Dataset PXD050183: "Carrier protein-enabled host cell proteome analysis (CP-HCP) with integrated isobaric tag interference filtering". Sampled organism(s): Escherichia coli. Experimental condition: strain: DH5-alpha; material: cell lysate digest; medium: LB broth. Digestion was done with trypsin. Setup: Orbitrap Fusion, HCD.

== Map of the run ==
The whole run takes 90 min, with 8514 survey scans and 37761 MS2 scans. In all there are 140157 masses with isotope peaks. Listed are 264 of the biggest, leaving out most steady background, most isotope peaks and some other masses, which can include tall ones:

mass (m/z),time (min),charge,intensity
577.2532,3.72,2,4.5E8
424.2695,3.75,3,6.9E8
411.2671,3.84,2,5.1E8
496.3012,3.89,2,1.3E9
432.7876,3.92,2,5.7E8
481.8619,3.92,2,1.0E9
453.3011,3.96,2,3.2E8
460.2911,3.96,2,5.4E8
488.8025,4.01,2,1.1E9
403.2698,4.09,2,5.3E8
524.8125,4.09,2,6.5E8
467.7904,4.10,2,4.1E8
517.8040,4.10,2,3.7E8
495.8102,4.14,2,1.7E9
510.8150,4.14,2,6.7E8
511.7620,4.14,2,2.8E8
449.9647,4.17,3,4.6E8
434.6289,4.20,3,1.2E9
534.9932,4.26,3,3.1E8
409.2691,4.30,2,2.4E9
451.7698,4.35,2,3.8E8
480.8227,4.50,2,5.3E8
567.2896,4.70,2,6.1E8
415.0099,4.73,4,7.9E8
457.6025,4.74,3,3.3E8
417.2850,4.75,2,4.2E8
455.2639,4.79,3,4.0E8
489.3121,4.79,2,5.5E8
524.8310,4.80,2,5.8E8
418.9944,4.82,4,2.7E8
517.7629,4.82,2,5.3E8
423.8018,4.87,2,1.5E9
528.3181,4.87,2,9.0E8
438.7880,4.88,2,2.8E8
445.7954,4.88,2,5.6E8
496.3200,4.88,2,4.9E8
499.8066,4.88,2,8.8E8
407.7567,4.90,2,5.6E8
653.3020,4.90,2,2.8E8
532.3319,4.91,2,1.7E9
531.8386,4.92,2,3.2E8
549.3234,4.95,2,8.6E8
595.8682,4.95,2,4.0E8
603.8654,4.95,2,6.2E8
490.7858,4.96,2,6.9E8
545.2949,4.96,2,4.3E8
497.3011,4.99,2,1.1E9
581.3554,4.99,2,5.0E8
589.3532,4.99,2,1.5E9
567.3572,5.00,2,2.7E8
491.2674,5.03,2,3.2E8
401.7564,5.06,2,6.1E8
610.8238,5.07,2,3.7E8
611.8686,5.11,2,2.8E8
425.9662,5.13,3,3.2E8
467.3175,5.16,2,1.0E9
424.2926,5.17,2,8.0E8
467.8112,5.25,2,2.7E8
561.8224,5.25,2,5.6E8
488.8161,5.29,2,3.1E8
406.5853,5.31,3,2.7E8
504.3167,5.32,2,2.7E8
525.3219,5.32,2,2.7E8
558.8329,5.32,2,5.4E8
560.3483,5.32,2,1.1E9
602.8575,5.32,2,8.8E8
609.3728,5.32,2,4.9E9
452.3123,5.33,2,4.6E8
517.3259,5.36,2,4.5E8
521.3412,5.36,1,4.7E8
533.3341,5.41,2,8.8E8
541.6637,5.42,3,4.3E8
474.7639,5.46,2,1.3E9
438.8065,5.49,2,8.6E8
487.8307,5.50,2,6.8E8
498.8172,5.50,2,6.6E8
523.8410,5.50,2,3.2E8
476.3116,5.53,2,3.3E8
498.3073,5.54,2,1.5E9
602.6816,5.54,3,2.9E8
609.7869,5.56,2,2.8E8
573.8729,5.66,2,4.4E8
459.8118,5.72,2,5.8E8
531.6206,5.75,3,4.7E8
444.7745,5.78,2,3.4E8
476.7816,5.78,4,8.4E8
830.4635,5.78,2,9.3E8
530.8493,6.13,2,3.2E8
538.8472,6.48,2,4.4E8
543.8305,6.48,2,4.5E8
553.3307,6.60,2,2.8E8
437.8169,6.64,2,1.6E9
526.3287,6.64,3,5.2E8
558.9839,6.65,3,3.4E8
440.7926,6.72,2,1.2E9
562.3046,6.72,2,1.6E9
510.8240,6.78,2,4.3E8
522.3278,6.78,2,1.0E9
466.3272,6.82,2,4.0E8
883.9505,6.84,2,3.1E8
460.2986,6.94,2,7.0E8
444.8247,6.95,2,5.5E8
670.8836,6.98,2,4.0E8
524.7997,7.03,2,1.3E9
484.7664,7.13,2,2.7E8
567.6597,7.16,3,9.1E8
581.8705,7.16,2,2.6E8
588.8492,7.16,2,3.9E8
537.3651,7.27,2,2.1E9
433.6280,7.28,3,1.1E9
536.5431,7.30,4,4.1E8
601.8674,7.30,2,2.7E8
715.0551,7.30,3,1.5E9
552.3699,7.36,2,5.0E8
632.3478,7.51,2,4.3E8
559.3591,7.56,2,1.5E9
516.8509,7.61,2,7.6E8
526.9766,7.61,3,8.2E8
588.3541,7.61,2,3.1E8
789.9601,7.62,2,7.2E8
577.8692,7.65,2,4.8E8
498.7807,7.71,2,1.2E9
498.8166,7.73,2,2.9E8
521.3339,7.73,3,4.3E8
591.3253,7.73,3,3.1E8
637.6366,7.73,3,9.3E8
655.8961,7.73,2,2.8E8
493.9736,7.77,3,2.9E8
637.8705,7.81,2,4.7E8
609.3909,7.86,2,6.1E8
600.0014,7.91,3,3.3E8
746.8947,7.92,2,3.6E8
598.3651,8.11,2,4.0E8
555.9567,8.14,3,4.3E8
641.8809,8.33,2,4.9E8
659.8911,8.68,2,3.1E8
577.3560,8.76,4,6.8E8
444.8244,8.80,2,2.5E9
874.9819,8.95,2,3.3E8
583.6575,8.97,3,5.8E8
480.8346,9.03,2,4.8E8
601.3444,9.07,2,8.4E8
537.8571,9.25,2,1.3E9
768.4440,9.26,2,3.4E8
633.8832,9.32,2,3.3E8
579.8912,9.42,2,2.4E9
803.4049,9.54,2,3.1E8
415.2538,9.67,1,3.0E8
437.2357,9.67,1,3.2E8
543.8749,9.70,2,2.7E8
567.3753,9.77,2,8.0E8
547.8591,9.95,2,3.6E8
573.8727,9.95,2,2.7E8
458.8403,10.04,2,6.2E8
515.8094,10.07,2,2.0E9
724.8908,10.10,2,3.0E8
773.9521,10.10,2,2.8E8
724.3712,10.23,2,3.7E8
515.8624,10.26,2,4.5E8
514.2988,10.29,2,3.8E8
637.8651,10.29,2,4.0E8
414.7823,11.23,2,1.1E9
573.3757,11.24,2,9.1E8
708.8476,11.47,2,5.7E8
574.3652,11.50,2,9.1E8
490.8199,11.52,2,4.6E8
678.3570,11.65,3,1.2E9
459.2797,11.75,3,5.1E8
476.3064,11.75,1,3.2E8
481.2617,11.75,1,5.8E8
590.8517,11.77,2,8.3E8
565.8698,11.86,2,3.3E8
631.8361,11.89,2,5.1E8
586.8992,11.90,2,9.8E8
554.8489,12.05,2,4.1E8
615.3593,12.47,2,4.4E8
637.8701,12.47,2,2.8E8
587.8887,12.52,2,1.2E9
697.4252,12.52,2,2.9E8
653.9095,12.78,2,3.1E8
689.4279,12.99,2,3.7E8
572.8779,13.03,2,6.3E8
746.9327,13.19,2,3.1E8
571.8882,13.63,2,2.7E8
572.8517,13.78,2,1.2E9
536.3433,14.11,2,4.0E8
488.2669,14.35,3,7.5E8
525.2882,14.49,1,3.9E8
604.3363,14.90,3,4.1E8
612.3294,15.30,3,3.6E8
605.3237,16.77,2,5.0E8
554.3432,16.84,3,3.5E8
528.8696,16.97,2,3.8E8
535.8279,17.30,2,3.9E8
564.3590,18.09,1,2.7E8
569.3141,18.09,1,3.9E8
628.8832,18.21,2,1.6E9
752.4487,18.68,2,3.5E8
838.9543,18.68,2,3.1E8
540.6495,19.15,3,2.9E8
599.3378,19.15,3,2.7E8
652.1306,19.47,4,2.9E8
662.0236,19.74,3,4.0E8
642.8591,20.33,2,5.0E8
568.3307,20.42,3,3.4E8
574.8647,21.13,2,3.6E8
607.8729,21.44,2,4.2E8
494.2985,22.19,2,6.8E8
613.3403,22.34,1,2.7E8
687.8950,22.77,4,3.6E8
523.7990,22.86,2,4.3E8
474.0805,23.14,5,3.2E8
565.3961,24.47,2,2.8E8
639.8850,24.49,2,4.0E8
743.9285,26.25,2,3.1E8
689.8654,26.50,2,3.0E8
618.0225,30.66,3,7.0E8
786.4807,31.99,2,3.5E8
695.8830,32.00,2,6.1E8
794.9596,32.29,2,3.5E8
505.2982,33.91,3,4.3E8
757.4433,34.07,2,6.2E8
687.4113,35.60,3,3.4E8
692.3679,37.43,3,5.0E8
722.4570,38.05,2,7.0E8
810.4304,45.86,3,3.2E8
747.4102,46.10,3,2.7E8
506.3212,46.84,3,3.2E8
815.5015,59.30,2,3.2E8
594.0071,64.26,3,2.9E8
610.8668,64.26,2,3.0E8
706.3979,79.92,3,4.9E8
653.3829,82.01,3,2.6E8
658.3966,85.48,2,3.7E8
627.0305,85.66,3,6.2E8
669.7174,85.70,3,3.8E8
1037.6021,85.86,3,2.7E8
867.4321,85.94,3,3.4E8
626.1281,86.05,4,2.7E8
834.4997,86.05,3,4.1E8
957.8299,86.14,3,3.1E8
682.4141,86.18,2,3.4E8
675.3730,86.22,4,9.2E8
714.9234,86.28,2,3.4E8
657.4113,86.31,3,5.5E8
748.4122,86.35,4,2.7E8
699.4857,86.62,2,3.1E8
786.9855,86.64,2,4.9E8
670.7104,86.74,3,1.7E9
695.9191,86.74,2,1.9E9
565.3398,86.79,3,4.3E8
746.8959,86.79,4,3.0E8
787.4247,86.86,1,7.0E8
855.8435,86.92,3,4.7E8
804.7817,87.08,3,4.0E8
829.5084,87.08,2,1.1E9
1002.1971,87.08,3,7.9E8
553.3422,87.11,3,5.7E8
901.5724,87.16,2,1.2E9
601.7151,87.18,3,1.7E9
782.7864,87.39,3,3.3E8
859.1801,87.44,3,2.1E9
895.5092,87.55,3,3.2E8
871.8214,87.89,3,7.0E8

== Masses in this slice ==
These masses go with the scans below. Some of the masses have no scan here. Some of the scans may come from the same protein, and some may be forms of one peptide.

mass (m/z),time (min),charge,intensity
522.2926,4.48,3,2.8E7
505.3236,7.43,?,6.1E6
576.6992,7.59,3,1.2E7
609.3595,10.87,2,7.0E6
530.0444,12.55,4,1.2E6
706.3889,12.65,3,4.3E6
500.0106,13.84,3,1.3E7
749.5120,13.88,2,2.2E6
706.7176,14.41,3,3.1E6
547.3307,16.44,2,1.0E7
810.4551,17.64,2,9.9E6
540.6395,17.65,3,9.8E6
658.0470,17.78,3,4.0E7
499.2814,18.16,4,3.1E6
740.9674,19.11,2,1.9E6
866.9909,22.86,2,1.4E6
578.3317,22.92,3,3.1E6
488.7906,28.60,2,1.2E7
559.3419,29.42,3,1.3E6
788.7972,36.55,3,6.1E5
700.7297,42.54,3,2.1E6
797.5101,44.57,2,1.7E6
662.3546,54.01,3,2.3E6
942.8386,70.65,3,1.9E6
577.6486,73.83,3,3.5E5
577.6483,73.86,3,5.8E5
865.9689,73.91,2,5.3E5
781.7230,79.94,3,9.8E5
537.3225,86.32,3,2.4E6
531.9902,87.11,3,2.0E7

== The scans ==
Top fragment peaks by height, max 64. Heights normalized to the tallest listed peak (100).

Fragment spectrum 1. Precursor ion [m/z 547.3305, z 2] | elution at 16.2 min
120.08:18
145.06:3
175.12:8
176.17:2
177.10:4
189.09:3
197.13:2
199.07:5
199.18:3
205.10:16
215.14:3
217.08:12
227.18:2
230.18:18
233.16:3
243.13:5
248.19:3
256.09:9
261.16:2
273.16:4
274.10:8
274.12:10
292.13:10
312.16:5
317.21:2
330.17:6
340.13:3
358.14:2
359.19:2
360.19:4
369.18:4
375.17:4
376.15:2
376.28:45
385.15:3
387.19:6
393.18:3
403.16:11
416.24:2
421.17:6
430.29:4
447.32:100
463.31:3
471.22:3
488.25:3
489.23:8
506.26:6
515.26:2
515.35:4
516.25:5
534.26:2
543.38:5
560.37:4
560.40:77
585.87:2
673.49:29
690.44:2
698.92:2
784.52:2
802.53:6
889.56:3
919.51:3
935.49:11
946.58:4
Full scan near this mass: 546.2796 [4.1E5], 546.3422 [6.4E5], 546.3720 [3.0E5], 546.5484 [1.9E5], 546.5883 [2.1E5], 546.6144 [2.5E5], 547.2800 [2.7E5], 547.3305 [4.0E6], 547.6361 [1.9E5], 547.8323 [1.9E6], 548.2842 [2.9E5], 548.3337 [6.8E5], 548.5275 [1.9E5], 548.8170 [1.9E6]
Candidate: FGSELLAK(tmt), 0.99
Assignments: 120.08 is immonium F, 145.06 is int(GS), 177.10 is a2+, 189.09 is int(SE-CO), 199.07 is int(SE-H2O), 199.18 is int(LL-CO), 205.10 is b2+, 215.14 is int(EL-CO), 217.08 is int(SE), 227.18 is int(LL), 243.13 is int(EL), 256.09 is int(GSE-H2O), 274.10 is int(GSE), 274.12 is b3-H2O+, 292.13 is b3+, 312.16 is int(SEL-H2O), 330.17 is int(SEL), 376.28 is y1+, 387.19 is int(GSEL), 393.18 is a4+, 403.16 is b4-H2O+, 421.17 is b4+, 430.29 is y2-NH3+, 447.32 is y2+, 506.26 is a5+, 516.25 is b5-H2O+, 534.26 is b5+, 543.38 is y3-NH3+, 560.40 is y3+, 673.49 is y4+, 784.52 is y5-H2O+, 802.53 is y5+, 889.56 is y6+, 946.58 is y7+

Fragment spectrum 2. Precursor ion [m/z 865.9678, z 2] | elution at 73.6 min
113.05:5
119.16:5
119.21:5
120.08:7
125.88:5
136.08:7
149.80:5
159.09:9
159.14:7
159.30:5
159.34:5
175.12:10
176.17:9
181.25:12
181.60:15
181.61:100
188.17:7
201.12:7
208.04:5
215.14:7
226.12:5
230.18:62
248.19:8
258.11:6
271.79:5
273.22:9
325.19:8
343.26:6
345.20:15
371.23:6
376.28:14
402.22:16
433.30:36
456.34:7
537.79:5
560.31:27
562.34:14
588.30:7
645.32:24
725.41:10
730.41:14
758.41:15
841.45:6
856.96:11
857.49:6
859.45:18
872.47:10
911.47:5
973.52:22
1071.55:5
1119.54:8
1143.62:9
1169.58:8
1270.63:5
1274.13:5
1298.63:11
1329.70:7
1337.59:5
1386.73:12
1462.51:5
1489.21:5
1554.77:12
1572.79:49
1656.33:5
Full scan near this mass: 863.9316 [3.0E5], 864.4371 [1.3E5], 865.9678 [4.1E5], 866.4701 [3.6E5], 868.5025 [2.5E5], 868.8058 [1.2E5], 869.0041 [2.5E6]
Candidate: (tmt)-DGWGITFYEGK(tmt), 0.99
Assignments: 120.08 is immonium F, 136.08 is immonium Y, 159.09 is immonium W, 215.14 is int(IT), 345.20 is b1+, 376.28 is y1+, 402.22 is b2+, 433.30 is y2+, 560.31 is a3+, 562.34 is y3+, 588.30 is b3+, 645.32 is b4+, 725.41 is y4+, 730.41 is a5+, 758.41 is b5+, 841.45 is b6-H2O+, 856.96 is precursor-H2O++, 859.45 is b6+, 872.47 is y5+, 973.52 is y6+, 1143.62 is y8+, 1169.58 is b8+, 1270.63 is a9+, 1298.63 is b9+, 1329.70 is y9+, 1386.73 is y10+

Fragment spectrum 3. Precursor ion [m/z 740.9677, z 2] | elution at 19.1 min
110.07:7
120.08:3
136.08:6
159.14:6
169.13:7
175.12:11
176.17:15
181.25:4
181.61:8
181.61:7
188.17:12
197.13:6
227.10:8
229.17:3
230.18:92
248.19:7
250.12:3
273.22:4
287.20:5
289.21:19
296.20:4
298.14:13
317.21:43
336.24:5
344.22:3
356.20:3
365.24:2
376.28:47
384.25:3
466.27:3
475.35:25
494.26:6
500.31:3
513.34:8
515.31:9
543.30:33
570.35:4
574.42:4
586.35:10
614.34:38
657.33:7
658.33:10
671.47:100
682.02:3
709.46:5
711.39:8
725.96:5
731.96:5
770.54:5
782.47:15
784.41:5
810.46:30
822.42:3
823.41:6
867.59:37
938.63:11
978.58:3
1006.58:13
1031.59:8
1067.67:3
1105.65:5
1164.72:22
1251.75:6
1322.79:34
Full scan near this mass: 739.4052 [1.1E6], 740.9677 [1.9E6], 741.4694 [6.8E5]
Candidate: (tmt)-SPEAPVPVVK(tmt), 0.99
Assignments: 169.13 is int(PV-CO), 197.13 is int(PV), 227.10 is int(PE), 289.21 is a1+, 296.20 is int(VPV), 298.14 is int(PEA), 317.21 is b1+, 376.28 is y1+, 475.35 is y2+, 515.31 is a3+, 543.30 is b3+, 574.42 is y3+, 586.35 is a4+, 614.34 is b4+, 671.47 is y4+, 711.39 is b5+, 731.96 is precursor-H2O++, 770.54 is y5+, 782.47 is a6+, 810.46 is b6+, 867.59 is y6+, 938.63 is y7+, 978.58 is a8+, 1006.58 is b8+, 1067.67 is y8+, 1105.65 is b9+, 1164.72 is y9+

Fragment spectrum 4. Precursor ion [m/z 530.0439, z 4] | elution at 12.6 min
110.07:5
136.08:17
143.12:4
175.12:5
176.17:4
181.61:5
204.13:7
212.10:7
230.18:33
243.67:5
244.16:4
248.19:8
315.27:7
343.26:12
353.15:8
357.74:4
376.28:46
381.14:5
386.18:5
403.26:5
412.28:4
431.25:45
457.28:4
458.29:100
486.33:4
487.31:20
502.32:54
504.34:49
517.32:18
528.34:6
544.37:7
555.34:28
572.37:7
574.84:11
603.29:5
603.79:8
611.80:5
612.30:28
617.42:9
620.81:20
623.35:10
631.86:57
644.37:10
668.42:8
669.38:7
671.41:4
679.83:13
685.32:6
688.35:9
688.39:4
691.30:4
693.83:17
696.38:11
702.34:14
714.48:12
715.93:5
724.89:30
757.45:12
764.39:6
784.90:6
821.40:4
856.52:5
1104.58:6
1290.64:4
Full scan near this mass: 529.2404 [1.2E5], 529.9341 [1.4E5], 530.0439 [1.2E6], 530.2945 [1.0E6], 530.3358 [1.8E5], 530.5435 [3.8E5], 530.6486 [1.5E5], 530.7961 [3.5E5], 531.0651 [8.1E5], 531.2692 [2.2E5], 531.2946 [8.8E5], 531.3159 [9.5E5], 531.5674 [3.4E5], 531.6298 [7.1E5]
Candidate: (tmt)-IDPNGENDRYPLQK(tmt), 0.99
Assignments: 136.08 is immonium Y, 212.10 is int(PN), 244.16 is y2-NH3++, 315.27 is a1+, 343.26 is b1+, 357.74 is y4++, 376.28 is y1+, 458.29 is b2+, 486.33 is y2-H2O+, 487.31 is y2-NH3+, 504.34 is y2+, 517.32 is y6++, 555.34 is b3+, 574.84 is y7++, 611.80 is b9-H2O++, 612.30 is b9-NH3++, 617.42 is y3+, 620.81 is b9++, 623.35 is y8-NH3++, 631.86 is y8++, 669.38 is b4+, 693.83 is b10-NH3++, 696.38 is y9++, 702.34 is b10++, 714.48 is y4+, 724.89 is y10++

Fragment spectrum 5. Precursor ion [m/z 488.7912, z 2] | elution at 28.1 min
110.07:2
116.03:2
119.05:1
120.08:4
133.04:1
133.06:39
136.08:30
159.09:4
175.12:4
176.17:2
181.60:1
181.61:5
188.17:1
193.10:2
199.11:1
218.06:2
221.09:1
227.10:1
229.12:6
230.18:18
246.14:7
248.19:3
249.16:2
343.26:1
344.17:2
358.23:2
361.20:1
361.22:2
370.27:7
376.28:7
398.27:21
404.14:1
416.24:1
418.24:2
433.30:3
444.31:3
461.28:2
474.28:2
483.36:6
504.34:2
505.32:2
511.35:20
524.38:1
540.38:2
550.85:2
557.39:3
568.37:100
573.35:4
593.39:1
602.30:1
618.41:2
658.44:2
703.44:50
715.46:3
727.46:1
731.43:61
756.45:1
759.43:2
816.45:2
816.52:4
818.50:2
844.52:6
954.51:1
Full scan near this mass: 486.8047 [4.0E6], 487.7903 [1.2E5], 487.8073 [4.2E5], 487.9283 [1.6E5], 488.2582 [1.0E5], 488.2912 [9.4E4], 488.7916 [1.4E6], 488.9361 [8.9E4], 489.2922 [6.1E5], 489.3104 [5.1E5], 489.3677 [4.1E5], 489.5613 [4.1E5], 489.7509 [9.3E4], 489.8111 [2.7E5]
Candidate: (tmt)-PALGYLN, 0.90
Assignments: 116.03 is y1-NH3+, 133.06 is y1+, 136.08 is immonium Y, 193.10 is int(GY-CO), 221.09 is int(GY), 229.12 is y2-NH3+, 246.14 is y2+, 370.27 is a2+, 398.27 is b2+, 483.36 is a3+, 511.35 is b3+, 540.38 is a4+, 568.37 is b4+, 703.44 is a5+, 731.43 is b5+, 816.52 is a6+, 844.52 is b6+

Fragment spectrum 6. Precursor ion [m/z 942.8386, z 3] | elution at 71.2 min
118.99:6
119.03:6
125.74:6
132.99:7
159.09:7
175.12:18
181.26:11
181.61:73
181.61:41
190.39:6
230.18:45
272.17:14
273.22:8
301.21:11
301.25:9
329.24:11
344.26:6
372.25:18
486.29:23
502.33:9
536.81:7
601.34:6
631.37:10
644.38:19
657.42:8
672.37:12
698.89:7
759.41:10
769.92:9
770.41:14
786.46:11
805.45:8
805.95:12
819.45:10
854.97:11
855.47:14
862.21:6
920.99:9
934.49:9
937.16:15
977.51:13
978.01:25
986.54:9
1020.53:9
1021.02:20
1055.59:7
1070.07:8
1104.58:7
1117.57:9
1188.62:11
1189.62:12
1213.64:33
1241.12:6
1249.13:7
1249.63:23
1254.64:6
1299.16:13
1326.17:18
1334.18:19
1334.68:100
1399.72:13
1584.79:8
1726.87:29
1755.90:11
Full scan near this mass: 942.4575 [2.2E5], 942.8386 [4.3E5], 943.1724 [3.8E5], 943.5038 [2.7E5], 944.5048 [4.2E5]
Candidate: (tmt)-VNTIEERPGGAAN(deam)VAMNIASLGANAR, 0.55 or (tmt)-VNTIEERPGGAANVAMN(deam)IASLGANAR, 0.05 or none of these, 0.40
Positional isomers that this scan does not fully resolve.
Assignments (best match): 175.12 is y1+, 301.25 is a1+, 329.24 is b1+, 601.34 is y6+, 657.42 is b4+, 759.41 is y8+, 770.41 is b13++, 786.46 is b5+, 855.47 is b15++, 920.99 is b16++, 937.16 is precursor-NH3+++, 978.01 is b17++, 986.54 is y10+, 1021.02 is y21++, 1070.07 is b19++, 1104.58 is b20-H2O++, 1117.57 is y11+, 1188.62 is y12+, 1189.62 is b22-H2O++, 1241.12 is y25-NH3++, 1249.63 is y25++, 1584.79 is y17-NH3+, 1755.90 is y19+

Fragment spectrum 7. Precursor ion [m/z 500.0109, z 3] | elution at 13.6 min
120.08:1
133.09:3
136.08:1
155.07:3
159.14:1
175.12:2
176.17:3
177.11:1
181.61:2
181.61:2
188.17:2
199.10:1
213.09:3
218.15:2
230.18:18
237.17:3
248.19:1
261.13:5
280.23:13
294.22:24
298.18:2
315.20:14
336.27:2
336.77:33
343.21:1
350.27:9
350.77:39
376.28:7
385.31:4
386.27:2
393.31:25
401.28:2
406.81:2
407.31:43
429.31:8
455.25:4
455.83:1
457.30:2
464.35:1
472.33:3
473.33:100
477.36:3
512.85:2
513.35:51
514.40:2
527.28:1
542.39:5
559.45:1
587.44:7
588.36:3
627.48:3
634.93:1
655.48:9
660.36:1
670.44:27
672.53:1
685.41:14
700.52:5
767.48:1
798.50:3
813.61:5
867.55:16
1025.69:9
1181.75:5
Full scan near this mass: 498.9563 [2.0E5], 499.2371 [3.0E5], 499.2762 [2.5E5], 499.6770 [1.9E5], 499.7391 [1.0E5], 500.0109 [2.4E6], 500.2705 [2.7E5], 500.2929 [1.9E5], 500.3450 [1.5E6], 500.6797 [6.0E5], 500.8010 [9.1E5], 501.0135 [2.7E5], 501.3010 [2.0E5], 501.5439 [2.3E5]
Candidate: (tmt)-K(tmt)ILPDPK(tmt), 0.99
Assignments: 237.17 is y2++, 294.22 is b1++, 343.21 is y4++, 350.77 is b2++, 376.28 is y1+, 407.31 is b3++, 455.83 is b4++, 473.33 is y2+, 513.35 is b5++, 559.45 is a1+, 587.44 is b1+, 588.36 is y3+, 672.53 is a2+, 685.41 is y4+, 700.52 is b2+, 798.50 is y5+, 813.61 is b3+, 1025.69 is b5+

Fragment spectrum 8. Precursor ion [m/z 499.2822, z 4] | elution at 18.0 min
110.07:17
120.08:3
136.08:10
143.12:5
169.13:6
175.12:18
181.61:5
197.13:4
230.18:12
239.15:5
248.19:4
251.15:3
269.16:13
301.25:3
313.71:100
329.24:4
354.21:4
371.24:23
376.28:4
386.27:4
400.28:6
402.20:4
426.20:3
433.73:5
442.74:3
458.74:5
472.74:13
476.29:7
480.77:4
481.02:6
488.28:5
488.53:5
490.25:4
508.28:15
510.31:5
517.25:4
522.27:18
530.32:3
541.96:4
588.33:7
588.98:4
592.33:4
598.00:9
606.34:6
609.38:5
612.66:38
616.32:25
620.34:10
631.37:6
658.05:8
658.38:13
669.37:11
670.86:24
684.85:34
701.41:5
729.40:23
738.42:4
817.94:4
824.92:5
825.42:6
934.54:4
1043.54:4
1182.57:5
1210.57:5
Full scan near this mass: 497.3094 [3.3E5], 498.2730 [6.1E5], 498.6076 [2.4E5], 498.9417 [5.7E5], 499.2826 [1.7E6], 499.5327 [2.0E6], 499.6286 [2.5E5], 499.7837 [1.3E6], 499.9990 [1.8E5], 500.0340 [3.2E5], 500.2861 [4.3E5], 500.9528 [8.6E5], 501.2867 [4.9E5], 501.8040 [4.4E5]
Candidate: no reliable match

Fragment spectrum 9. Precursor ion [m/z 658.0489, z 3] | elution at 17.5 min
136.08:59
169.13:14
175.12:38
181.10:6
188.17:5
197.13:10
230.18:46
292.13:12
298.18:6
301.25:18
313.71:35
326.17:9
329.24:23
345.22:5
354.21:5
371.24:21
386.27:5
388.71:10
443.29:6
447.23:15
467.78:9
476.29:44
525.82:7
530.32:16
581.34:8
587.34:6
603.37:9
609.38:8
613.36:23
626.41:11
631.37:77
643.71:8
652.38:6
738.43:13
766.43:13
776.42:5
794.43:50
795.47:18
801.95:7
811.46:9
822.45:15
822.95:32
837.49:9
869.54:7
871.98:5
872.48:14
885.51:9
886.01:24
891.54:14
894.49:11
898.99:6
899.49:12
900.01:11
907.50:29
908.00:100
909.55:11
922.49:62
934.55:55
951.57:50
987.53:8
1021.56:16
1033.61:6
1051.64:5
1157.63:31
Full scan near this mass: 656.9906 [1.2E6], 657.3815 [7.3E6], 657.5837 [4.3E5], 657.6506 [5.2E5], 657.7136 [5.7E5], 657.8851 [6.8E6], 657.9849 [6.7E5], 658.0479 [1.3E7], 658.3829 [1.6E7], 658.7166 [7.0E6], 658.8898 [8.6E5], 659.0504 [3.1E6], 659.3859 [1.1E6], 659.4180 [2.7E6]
Candidate: (tmt)-VGGSTYQVPVEVRPVR, 0.99
Assignments: 136.08 is immonium Y, 169.13 is int(VP-CO), 175.12 is y1+, 197.13 is int(VP), 292.13 is int(YQ), 313.71 is y5++, 326.17 is int(PVE), 329.24 is b1+, 354.21 is y3-NH3+, 371.24 is y3+, 386.27 is b2+, 443.29 is b3+, 467.78 is y8-NH3++, 476.29 is y8++, 525.82 is y9++, 530.32 is b4+, 581.34 is y10-NH3++, 609.38 is y5-NH3+, 613.36 is b5-H2O+, 626.41 is y5+, 631.37 is b5+, 652.38 is precursor-NH3+++, 738.43 is y6-NH3+, 766.43 is a6+, 776.42 is b6-H2O+, 794.43 is b6+, 822.45 is y15++, 837.49 is y7-NH3+, 894.49 is a7+, 899.49 is b15++, 922.49 is b7+, 934.55 is y8-NH3+, 951.57 is y8+, 1021.56 is b8+, 1033.61 is y9-NH3+

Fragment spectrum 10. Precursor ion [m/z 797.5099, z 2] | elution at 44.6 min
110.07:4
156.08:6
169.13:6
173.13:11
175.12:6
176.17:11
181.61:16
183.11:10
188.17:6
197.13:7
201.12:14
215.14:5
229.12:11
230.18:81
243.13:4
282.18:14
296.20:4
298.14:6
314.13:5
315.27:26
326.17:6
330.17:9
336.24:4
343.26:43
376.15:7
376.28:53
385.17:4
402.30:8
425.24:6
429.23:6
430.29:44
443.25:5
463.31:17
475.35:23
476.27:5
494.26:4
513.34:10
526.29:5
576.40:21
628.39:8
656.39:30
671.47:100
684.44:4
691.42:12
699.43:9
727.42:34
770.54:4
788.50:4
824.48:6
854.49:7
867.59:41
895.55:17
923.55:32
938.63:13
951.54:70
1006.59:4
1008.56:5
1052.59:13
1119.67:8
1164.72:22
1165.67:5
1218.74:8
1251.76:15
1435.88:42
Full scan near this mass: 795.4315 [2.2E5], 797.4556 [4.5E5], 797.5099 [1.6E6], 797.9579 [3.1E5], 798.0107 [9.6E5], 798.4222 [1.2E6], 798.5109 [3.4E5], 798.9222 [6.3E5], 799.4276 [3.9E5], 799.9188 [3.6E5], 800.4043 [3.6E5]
Against scan 3, this peptide measures about 113.08 Da heavier. Recurring here: scan 3's y1+, y2+, y4+, y5+, y6+, y7+ and y9+. Shifted by that mass: that scan's b1+ to 430.29 (b2+ here), b3+ to 656.39 (b4+ here), b4+ to 727.42 (b5+ here), b5+ to 824.48 (b6+ here), b6+ to 923.55 (b7+ here).
Candidate: (tmt)-ISPEAPVPVVK(tmt), 0.99
Assignments: 169.13 is int(PV-CO), 197.13 is int(PV), 315.27 is a1+, 343.26 is b1+, 376.28 is y1+, 402.30 is a2+, 430.29 is b2+, 475.35 is y2+, 628.39 is a4+, 656.39 is b4+, 671.47 is y4+, 699.43 is a5+, 727.42 is b5+, 770.54 is y5+, 788.50 is precursor-H2O++, 824.48 is b6+, 867.59 is y6+, 895.55 is a7+, 923.55 is b7+, 938.63 is y7+, 1119.67 is b9+, 1164.72 is y9+, 1218.74 is b10+, 1251.76 is y10+

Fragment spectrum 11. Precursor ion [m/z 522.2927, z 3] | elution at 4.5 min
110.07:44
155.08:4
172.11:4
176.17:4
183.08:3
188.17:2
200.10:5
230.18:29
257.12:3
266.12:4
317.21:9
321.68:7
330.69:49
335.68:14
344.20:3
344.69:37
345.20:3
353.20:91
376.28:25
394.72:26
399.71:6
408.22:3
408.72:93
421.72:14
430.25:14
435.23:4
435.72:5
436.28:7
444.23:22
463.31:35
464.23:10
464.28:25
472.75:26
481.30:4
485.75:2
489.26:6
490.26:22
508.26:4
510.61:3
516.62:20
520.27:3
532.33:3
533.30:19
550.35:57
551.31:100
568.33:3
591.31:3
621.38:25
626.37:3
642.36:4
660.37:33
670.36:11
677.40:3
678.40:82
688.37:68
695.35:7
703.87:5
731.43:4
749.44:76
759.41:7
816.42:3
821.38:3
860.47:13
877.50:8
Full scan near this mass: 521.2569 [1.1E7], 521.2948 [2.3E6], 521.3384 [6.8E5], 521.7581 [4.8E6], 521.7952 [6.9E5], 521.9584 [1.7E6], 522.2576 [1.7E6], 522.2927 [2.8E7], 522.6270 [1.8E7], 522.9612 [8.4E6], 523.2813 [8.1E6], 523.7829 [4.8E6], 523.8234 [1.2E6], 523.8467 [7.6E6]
Candidate: (tmt)-SFSHQAGASSK(tmt), 0.99
Assignments: 110.07 is immonium H, 172.11 is int(QA-CO), 200.10 is int(QA), 257.12 is int(QAG), 266.12 is int(HQ), 317.21 is b1+, 335.68 is b4-H2O++, 344.69 is b4++, 376.28 is y1+, 399.71 is b5-H2O++, 408.72 is b5++, 430.25 is y7-H2O++, 435.23 is b6-H2O++, 435.72 is b6-NH3++, 436.28 is a2+, 444.23 is b6++, 463.31 is y2+, 464.23 is b7-NH3++, 464.28 is b2+, 472.75 is b7++, 508.26 is b8++, 516.62 is precursor-NH3+++, 532.33 is y3-H2O+, 533.30 is b3-H2O+, 550.35 is y3+, 551.31 is b3+, 621.38 is y4+, 660.37 is a4+, 670.36 is b4-H2O+, 678.40 is y5+, 688.37 is b4+, 731.43 is y6-H2O+, 749.44 is y6+, 816.42 is b5+, 860.47 is y7-NH3+, 877.50 is y7+

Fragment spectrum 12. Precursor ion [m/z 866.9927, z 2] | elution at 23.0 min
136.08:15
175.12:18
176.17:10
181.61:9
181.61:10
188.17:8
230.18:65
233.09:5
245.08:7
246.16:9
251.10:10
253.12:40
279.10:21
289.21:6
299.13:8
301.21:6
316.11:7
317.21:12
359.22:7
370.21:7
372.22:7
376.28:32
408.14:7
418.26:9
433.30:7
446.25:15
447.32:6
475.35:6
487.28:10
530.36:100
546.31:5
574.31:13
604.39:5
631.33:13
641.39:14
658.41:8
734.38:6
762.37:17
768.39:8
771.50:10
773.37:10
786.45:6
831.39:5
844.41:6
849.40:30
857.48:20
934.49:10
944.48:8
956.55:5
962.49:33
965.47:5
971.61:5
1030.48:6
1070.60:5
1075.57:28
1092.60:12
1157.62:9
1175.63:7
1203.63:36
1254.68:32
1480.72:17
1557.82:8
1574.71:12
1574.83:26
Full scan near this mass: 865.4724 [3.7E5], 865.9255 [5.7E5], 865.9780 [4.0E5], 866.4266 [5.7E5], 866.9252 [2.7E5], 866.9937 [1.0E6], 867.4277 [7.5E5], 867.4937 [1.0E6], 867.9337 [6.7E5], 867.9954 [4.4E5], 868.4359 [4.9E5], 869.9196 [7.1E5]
Candidate: (tmt)-SEQGMSLLQPGK(tmt), 0.99
Assignments: 289.21 is a1+, 317.21 is b1+, 376.28 is y1+, 418.26 is a2+, 433.30 is y2+, 446.25 is b2+, 530.36 is y3+, 546.31 is a3+, 574.31 is b3+, 631.33 is b4+, 641.39 is y4-NH3+, 658.41 is y4+, 734.38 is a5+, 762.37 is b5+, 771.50 is y5+, 831.39 is b6-H2O+, 849.40 is b6+, 934.49 is a7+, 944.48 is b7-H2O+, 962.49 is b7+, 971.61 is y7+, 1075.57 is b8+, 1175.63 is a9+, 1203.63 is b9+

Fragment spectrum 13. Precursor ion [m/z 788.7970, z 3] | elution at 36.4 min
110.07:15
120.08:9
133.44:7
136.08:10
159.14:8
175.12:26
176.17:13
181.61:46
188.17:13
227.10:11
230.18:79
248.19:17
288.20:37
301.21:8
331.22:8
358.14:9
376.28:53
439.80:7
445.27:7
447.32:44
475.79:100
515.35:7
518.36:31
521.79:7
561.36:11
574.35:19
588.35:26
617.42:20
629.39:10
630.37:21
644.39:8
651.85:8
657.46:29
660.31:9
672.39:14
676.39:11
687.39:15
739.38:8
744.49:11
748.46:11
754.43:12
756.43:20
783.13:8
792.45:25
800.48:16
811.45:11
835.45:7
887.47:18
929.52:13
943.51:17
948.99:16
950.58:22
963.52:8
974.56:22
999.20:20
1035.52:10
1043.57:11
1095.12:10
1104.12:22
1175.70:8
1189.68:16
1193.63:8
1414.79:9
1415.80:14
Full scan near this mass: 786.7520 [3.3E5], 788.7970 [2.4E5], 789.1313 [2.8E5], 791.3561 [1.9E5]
Candidate: (tmt)-TFK(tmt)DPQPSFNSPIAK(tmt), 0.99
Assignments: 120.08 is immonium F, 331.22 is b1+, 376.28 is y1+, 447.32 is y2+, 475.79 is b4++, 588.35 is b6++, 657.46 is y4+, 744.49 is y5+, 756.43 is y12-H2O++, 783.13 is precursor-NH3+++, 950.58 is b4+, 1175.70 is b6+, 1189.68 is y9+, 1414.79 is y11+, 1415.80 is y11+ isotope

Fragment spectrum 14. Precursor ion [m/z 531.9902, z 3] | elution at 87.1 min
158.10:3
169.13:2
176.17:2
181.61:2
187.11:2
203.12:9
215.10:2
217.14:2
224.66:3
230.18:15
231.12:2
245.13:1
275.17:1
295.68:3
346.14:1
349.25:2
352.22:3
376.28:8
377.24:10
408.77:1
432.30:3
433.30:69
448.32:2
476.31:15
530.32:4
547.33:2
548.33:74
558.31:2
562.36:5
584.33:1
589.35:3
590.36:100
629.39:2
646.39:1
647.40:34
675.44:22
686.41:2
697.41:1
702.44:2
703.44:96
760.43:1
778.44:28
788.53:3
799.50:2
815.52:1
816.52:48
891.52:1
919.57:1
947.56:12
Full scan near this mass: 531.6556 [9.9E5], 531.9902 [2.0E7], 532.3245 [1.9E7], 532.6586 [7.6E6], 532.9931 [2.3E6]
Candidate: (tmt)-FVNILMVDGK(tmt), 0.99
Assignments: 187.11 is int(VD-CO), 203.12 is int(MV-CO), 215.10 is int(VD), 217.14 is int(LM-CO), 231.12 is int(MV), 245.13 is int(LM), 349.25 is a1+, 376.28 is y1+, 377.24 is b1+, 433.30 is y2+, 448.32 is a2+, 476.31 is b2+, 530.32 is y3-H2O+, 548.33 is y3+, 562.36 is a3+, 590.36 is b3+, 629.39 is y4-H2O+, 647.40 is y4+, 675.44 is a4+, 686.41 is b4-NH3+, 703.44 is b4+, 760.43 is y5-H2O+, 778.44 is y5+, 788.53 is a5+, 799.50 is b5-NH3+, 816.52 is b5+, 891.52 is y6+, 919.57 is a6+, 947.56 is b6+

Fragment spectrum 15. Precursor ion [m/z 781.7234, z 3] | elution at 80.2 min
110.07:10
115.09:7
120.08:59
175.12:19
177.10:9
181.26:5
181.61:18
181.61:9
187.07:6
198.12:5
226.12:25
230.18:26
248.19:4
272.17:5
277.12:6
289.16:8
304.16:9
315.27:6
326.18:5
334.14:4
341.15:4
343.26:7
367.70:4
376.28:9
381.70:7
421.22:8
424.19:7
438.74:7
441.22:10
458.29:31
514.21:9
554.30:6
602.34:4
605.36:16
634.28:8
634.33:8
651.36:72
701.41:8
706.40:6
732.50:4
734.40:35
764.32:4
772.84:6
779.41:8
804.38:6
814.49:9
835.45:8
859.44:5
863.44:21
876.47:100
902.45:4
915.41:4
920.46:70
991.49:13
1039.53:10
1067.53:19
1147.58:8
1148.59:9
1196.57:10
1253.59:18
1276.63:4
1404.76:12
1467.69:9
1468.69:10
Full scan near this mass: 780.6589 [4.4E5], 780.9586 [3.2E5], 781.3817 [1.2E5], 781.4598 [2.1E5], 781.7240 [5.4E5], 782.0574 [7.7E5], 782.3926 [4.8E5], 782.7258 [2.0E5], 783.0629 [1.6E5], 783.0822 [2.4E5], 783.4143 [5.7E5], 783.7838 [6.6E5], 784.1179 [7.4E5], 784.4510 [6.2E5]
Candidate: (tmt)-LDFEEGFEGVDPQPLHER, 0.99
Assignments: 110.07 is immonium H, 120.08 is immonium F, 175.12 is y1+, 187.07 is int(EG), 198.12 is int(PQ-CO), 226.12 is int(PQ), 277.12 is int(FE), 304.16 is y2+, 326.18 is y5++, 334.14 is int(EGF), 341.15 is int(DPQ), 381.70 is y6-NH3++, 424.19 is y3-NH3+, 438.74 is y7++, 441.22 is y3+, 458.29 is b2+, 554.30 is y4+, 605.36 is b3+, 634.33 is y5-NH3+, 651.36 is y5+, 706.40 is a4+, 734.40 is b4+, 779.41 is y6+, 859.44 is y7-NH3+, 863.44 is b5+, 876.47 is y7+, 902.45 is b6-H2O+, 920.46 is b6+, 991.49 is y8+, 1039.53 is a7+, 1067.53 is b7+, 1147.58 is y10+, 1148.59 is y10+ isotope, 1196.57 is b8+, 1253.59 is b9+, 1276.63 is y11+, 1467.69 is b11+, 1468.69 is b11+ isotope

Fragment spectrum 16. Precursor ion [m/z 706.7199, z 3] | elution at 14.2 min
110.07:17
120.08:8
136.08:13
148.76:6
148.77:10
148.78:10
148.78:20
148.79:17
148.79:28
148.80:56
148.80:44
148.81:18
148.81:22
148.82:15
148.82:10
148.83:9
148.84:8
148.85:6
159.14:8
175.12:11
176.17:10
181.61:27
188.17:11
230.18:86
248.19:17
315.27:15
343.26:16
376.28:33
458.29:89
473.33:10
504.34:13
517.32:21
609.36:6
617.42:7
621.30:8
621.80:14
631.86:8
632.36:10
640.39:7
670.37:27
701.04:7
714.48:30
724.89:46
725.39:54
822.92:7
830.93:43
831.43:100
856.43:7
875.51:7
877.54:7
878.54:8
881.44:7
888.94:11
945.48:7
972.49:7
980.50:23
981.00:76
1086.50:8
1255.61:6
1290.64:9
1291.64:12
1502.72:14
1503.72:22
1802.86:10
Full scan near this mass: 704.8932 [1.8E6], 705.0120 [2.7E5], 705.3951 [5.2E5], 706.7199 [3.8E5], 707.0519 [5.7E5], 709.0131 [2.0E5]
Against scan 4, this peptide measures about 0.99 Da heavier. The peaks in common include that scan's b2+, y1+, y2+, y3+, y4+, y6++, y8++ and y10++. Moved by the same mass, divided by the ion's charge: scan 4's b4+ to 670.37, b9++ to 621.30.
Candidate: (tmt)-IDPN(deam)GENDRYPLQK(tmt), 0.99
Assignments: 136.08 is immonium Y, 315.27 is a1+, 343.26 is b1+, 376.28 is y1+, 458.29 is b2+, 504.34 is y2+, 517.32 is y6++, 617.42 is y3+, 621.30 is b9++, 631.86 is y8++, 632.36 is y8++ isotope, 670.37 is b4+, 701.04 is precursor-NH3+++, 714.48 is y4+, 724.89 is y10++, 725.39 is y10++ isotope, 830.93 is y12++, 856.43 is b6+, 877.54 is y5+, 878.54 is y5+ isotope

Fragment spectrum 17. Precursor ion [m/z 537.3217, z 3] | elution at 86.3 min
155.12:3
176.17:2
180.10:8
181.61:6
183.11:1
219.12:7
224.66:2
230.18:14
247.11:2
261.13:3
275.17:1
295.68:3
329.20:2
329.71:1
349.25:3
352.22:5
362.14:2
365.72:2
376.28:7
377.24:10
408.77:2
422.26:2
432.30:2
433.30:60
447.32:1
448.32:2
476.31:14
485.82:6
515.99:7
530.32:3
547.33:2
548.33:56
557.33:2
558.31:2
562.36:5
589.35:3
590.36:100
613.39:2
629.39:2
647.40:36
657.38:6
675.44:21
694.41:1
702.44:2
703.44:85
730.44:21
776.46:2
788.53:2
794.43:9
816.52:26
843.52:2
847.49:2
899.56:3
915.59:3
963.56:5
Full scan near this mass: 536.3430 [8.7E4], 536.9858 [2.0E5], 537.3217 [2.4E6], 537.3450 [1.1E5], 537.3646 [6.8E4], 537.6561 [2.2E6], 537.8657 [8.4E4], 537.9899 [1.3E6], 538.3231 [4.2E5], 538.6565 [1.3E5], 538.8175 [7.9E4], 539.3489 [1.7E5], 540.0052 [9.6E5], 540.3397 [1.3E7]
Against scan 14, the neutral mass is about 15.99 Da heavier. The peaks in common include that scan's b2+, b3+, b4+, b5+, y1+, y2+, y3+ and y4+. Shifted by that mass: scan 14's b6+ to 963.56, y5+ to 794.43.
Candidate: (tmt)-FVNILM(ox)VDGK(tmt), 0.99
Assignments: 349.25 is a1+, 376.28 is y1+, 377.24 is b1+, 433.30 is y2+, 448.32 is a2+, 476.31 is b2+, 515.99 is precursor-CH4SO+++, 530.32 is y3-H2O+, 548.33 is y3+, 562.36 is a3+, 590.36 is b3+, 629.39 is y4-H2O+, 647.40 is y4+, 675.44 is a4+, 703.44 is b4+, 730.44 is y5-CH4SO+, 788.53 is a5+, 794.43 is y5+, 816.52 is b5+, 843.52 is y6-CH4SO+, 899.56 is b6-CH4SO+, 963.56 is b6+

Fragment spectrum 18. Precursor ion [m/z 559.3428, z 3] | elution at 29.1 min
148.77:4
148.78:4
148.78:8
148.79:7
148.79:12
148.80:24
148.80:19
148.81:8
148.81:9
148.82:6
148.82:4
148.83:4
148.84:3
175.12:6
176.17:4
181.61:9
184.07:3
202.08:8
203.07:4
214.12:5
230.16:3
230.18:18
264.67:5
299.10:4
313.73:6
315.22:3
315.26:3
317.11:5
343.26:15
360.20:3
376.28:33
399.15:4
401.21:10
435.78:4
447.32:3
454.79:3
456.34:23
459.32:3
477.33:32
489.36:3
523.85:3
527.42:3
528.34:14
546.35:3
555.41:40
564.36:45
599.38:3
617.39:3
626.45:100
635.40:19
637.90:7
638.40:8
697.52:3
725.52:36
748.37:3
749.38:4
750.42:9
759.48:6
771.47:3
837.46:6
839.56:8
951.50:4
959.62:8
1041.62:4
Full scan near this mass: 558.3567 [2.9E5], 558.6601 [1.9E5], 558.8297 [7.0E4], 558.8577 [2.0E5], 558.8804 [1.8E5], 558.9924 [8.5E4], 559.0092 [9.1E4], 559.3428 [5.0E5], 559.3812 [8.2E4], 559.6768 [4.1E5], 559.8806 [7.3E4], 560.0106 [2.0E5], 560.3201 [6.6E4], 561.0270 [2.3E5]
Candidate: (tmt)-LIVAVNSDASTK(tmt), 0.99
Assignments: 230.16 is y2-H2O++, 315.26 is a1+, 343.26 is b1+, 376.28 is y1+, 456.34 is b2+, 459.32 is y2-H2O+, 477.33 is y2+, 527.42 is a3+, 546.35 is y3-H2O+, 555.41 is b3+, 564.36 is y3+, 617.39 is y4-H2O+, 626.45 is b4+, 635.40 is y4+, 697.52 is a5+, 725.52 is b5+, 750.42 is y5+, 837.46 is y6+, 839.56 is b6+, 951.50 is y7+, 1041.62 is b8+

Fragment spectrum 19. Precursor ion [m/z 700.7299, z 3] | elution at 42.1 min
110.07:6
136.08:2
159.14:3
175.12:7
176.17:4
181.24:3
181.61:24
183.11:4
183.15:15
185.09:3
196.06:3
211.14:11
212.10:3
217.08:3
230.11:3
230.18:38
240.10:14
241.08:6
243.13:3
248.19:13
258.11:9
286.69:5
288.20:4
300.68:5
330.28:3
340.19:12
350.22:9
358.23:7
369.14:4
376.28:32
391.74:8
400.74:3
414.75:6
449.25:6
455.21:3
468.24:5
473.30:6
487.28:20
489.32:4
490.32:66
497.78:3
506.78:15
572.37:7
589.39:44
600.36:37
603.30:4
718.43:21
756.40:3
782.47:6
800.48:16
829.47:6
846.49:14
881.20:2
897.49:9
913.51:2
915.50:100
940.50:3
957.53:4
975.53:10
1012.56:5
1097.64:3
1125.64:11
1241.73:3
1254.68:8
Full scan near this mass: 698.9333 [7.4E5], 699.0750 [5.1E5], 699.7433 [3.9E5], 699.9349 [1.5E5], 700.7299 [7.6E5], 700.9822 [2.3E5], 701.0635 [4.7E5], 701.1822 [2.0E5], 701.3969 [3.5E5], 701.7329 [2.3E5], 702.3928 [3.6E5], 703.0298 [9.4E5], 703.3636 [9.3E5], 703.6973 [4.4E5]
Candidate: (tmt)-QEIVTDPLEQEVNK(tmt), 0.99
Assignments: 183.15 is int(PL-CO), 211.14 is int(PL), 217.08 is int(TD), 230.11 is int(EQ-CO), 240.10 is int(EQ-H2O), 243.13 is int(EI), 258.11 is int(EQ), 286.69 is y3-NH3++, 340.19 is int(PLE), 358.23 is b1+, 376.28 is y1+, 414.75 is y5-H2O++, 455.21 is int(DPLE), 473.30 is y2-NH3+, 487.28 is b2+, 490.32 is y2+, 572.37 is a3+, 589.39 is y3+, 600.36 is b3+, 718.43 is y4+, 782.47 is b5-H2O+, 800.48 is b5+, 829.47 is y5-NH3+, 846.49 is y5+, 897.49 is b6-H2O+, 915.50 is b6+, 957.53 is y6-H2O+, 975.53 is y6+, 1012.56 is b7+, 1097.64 is a8+, 1125.64 is b8+, 1254.68 is b9+

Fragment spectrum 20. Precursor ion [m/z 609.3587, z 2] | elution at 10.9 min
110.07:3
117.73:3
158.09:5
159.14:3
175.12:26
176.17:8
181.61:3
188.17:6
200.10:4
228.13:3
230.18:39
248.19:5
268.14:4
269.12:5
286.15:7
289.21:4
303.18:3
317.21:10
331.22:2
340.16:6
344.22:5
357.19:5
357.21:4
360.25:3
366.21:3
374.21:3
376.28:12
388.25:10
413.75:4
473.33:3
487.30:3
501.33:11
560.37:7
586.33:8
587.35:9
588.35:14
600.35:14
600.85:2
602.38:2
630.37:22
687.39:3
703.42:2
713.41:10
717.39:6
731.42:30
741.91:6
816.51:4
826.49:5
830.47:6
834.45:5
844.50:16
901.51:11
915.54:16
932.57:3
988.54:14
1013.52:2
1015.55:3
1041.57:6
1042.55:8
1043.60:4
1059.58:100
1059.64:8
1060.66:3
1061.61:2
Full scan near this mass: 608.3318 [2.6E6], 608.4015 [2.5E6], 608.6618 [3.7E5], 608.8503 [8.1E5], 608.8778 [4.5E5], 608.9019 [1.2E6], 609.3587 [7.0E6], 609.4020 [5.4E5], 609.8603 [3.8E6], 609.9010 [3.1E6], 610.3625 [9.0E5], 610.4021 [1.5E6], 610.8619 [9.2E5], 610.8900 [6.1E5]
Candidate: (tmt)-SALETLAQR, 0.99
Assignments: 158.09 is y1-NH3+, 175.12 is y1+, 200.10 is int(AQ), 286.15 is y2-NH3+, 303.18 is y2+, 317.21 is b1+, 357.19 is y3-NH3+, 360.25 is a2+, 374.21 is y3+, 388.25 is b2+, 473.33 is a3+, 487.30 is y4+, 501.33 is b3+, 588.35 is y5+, 600.35 is precursor-H2O++, 600.85 is precursor-NH3++, 630.37 is b4+, 703.42 is a5+, 713.41 is b5-H2O+, 717.39 is y6+, 731.42 is b5+, 816.51 is a6+, 826.49 is b6-H2O+, 830.47 is y7+, 844.50 is b6+, 901.51 is y8+, 915.54 is b7+, 1043.60 is b8+

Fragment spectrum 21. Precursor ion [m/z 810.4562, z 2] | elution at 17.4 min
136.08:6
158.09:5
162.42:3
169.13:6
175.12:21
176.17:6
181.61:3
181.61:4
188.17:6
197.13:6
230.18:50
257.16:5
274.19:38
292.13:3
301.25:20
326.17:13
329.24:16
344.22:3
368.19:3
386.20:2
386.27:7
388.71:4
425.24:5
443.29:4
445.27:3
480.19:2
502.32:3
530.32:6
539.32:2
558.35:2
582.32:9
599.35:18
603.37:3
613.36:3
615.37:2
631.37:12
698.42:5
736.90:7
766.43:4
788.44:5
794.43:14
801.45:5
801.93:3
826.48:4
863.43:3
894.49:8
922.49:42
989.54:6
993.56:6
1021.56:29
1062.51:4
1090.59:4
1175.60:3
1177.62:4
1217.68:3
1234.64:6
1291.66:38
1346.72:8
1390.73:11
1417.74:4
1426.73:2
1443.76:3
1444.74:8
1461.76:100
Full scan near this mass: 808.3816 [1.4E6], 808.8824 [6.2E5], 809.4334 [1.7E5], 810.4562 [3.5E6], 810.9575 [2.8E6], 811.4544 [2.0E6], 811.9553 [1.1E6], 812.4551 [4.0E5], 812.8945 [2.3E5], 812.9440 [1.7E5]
Compared with scan 9, the neutral mass is about 352.23 Da lighter. The peaks in common include that scan's b2+, b3+, b4+, b5+, b6+, b7+, b8+ and y1+. Shifted by that mass: that scan's y5+ to 274.19 (y2+ here), y8+ to 599.35 (y5+ here).
Candidate: (tmt)-VGGSTYQVPVEVR, 0.99
Assignments: 136.08 is immonium Y, 158.09 is y1-NH3+, 169.13 is int(VP-CO), 175.12 is y1+, 197.13 is int(VP), 257.16 is y2-NH3+, 274.19 is y2+, 292.13 is int(YQ), 326.17 is int(PVE), 329.24 is b1+, 386.20 is y3-NH3+, 386.27 is b2+, 425.24 is int(VPVE), 443.29 is b3+, 530.32 is b4+, 582.32 is y5-NH3+, 599.35 is y5+, 613.36 is b5-H2O+, 631.37 is b5+, 698.42 is y6+, 766.43 is a6+, 794.43 is b6+, 801.45 is precursor-H2O++, 801.93 is precursor-NH3++, 826.48 is y7+, 894.49 is a7+, 922.49 is b7+, 989.54 is y8+, 993.56 is a8+, 1021.56 is b8+, 1090.59 is y9+, 1177.62 is y10+, 1217.68 is b10+, 1234.64 is y11+, 1291.66 is y12+, 1346.72 is b11+

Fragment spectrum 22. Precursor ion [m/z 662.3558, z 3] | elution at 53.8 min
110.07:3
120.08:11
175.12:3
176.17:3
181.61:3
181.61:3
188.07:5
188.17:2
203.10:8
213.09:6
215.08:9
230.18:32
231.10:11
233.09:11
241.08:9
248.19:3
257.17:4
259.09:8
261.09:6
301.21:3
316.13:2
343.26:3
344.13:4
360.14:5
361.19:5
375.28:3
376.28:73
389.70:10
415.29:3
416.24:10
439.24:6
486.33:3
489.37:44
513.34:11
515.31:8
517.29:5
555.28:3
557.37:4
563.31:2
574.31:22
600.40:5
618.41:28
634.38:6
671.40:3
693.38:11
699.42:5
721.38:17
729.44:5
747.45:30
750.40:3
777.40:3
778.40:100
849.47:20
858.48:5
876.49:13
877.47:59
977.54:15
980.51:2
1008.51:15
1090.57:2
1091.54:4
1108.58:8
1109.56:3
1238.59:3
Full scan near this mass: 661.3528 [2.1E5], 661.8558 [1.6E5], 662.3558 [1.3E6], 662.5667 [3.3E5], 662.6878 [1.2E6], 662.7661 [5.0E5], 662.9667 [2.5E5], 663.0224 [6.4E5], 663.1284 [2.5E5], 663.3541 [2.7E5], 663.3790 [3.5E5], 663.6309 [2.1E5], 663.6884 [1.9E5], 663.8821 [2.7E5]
Candidate: (tmt)-ADTGFGVMTEEELK(tmt), 0.99
Assignments: 120.08 is immonium F, 203.10 is int(TE-CO), 213.09 is int(TE-H2O), 215.08 is int(MT-H2O), 231.10 is int(TE), 233.09 is int(MT), 241.08 is int(EE-H2O), 259.09 is int(EE), 301.21 is b1+, 360.14 is int(TEE), 361.19 is int(GFGV), 376.28 is y1+, 416.24 is b2+, 489.37 is y2+, 517.29 is b3+, 574.31 is b4+, 600.40 is y3-H2O+, 618.41 is y3+, 693.38 is a5+, 721.38 is b5+, 729.44 is y4-H2O+, 747.45 is y4+, 750.40 is a6+, 778.40 is b6+, 849.47 is a7+, 858.48 is y5-H2O+, 876.49 is y5+, 877.47 is b7+, 977.54 is y6+, 980.51 is a8+, 1008.51 is b8+, 1090.57 is y7-H2O+, 1091.54 is b9-H2O+, 1108.58 is y7+, 1109.56 is b9+, 1238.59 is b10+

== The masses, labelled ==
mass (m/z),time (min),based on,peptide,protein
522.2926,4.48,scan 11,(tmt)-SFSHQAGASSK(tmt),rpsG
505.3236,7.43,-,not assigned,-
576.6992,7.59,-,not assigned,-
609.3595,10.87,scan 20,(tmt)-SALETLAQR,rpsG
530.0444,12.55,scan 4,(tmt)-IDPNGENDRYPLQK(tmt),nuoB
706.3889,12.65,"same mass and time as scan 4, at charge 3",(tmt)-IDPNGENDRYPLQK(tmt),nuoB
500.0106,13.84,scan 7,(tmt)-K(tmt)ILPDPK(tmt),rpsG
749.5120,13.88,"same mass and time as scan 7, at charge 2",(tmt)-K(tmt)ILPDPK(tmt),rpsG
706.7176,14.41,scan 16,(tmt)-IDPN(deam)GENDRYPLQK(tmt),nuoB
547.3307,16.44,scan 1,FGSELLAK(tmt),rpsG
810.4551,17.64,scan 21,(tmt)-VGGSTYQVPVEVR,rpsG
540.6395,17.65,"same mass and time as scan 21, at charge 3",(tmt)-VGGSTYQVPVEVR,rpsG
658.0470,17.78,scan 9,(tmt)-VGGSTYQVPVEVRPVR,rpsG
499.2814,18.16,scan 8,not assigned,-
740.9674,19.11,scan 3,(tmt)-SPEAPVPVVK(tmt),hldE
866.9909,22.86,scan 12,(tmt)-SEQGMSLLQPGK(tmt),hldE
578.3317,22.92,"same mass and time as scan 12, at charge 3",(tmt)-SEQGMSLLQPGK(tmt),hldE
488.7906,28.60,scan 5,(tmt)-PALGYLN,rpsG
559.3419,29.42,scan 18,(tmt)-LIVAVNSDASTK(tmt),hldE
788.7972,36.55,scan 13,(tmt)-TFK(tmt)DPQPSFNSPIAK(tmt),yafJ
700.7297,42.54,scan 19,(tmt)-QEIVTDPLEQEVNK(tmt),nuoB
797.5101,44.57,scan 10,(tmt)-ISPEAPVPVVK(tmt),hldE
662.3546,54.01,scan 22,(tmt)-ADTGFGVMTEEELK(tmt),hldE
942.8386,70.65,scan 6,(tmt)-VNTIEERPGGAAN(deam)VAMNIASLGANAR (uncertain),"hldE, if the peptide is right"
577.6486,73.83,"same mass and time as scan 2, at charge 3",(tmt)-DGWGITFYEGK(tmt),yafJ
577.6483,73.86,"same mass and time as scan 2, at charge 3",(tmt)-DGWGITFYEGK(tmt),yafJ
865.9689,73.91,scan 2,(tmt)-DGWGITFYEGK(tmt),yafJ
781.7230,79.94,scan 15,(tmt)-LDFEEGFEGVDPQPLHER,hldE
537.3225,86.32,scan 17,(tmt)-FVNILM(ox)VDGK(tmt),rpsG
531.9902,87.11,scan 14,(tmt)-FVNILMVDGK(tmt),rpsG

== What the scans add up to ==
- Scans 1, 5, 7, 9, 11, 14, 17, 20 and 21: 8 peptides of Small ribosomal subunit protein uS7 (rpsG, P02359). These scans cover residues 11-35, 45-53, 80-95, 161-171 and 173-179 of its 179 residues.
- Scans 2 and 13: 2 peptides of Putative glutamine amidotransferase YafJ (yafJ, Q47147). These scans cover residues 34-44 and 48-62 of its 255 residues.
- Scans 3, 10, 12, 15, 18 and 22: 6 peptides of Bifunctional protein HldE (hldE, Q7AAQ7). These scans cover residues 32-42, 119-136, 233-244, 316-329 and 370-381 of its 477 residues. Scan 6 may belong here too.
- Scans 4, 16 and 19: 2 peptides of NADH-quinone oxidoreductase subunit B (nuoB, P0AFC9). These scans cover residues 8-35 of its 220 residues.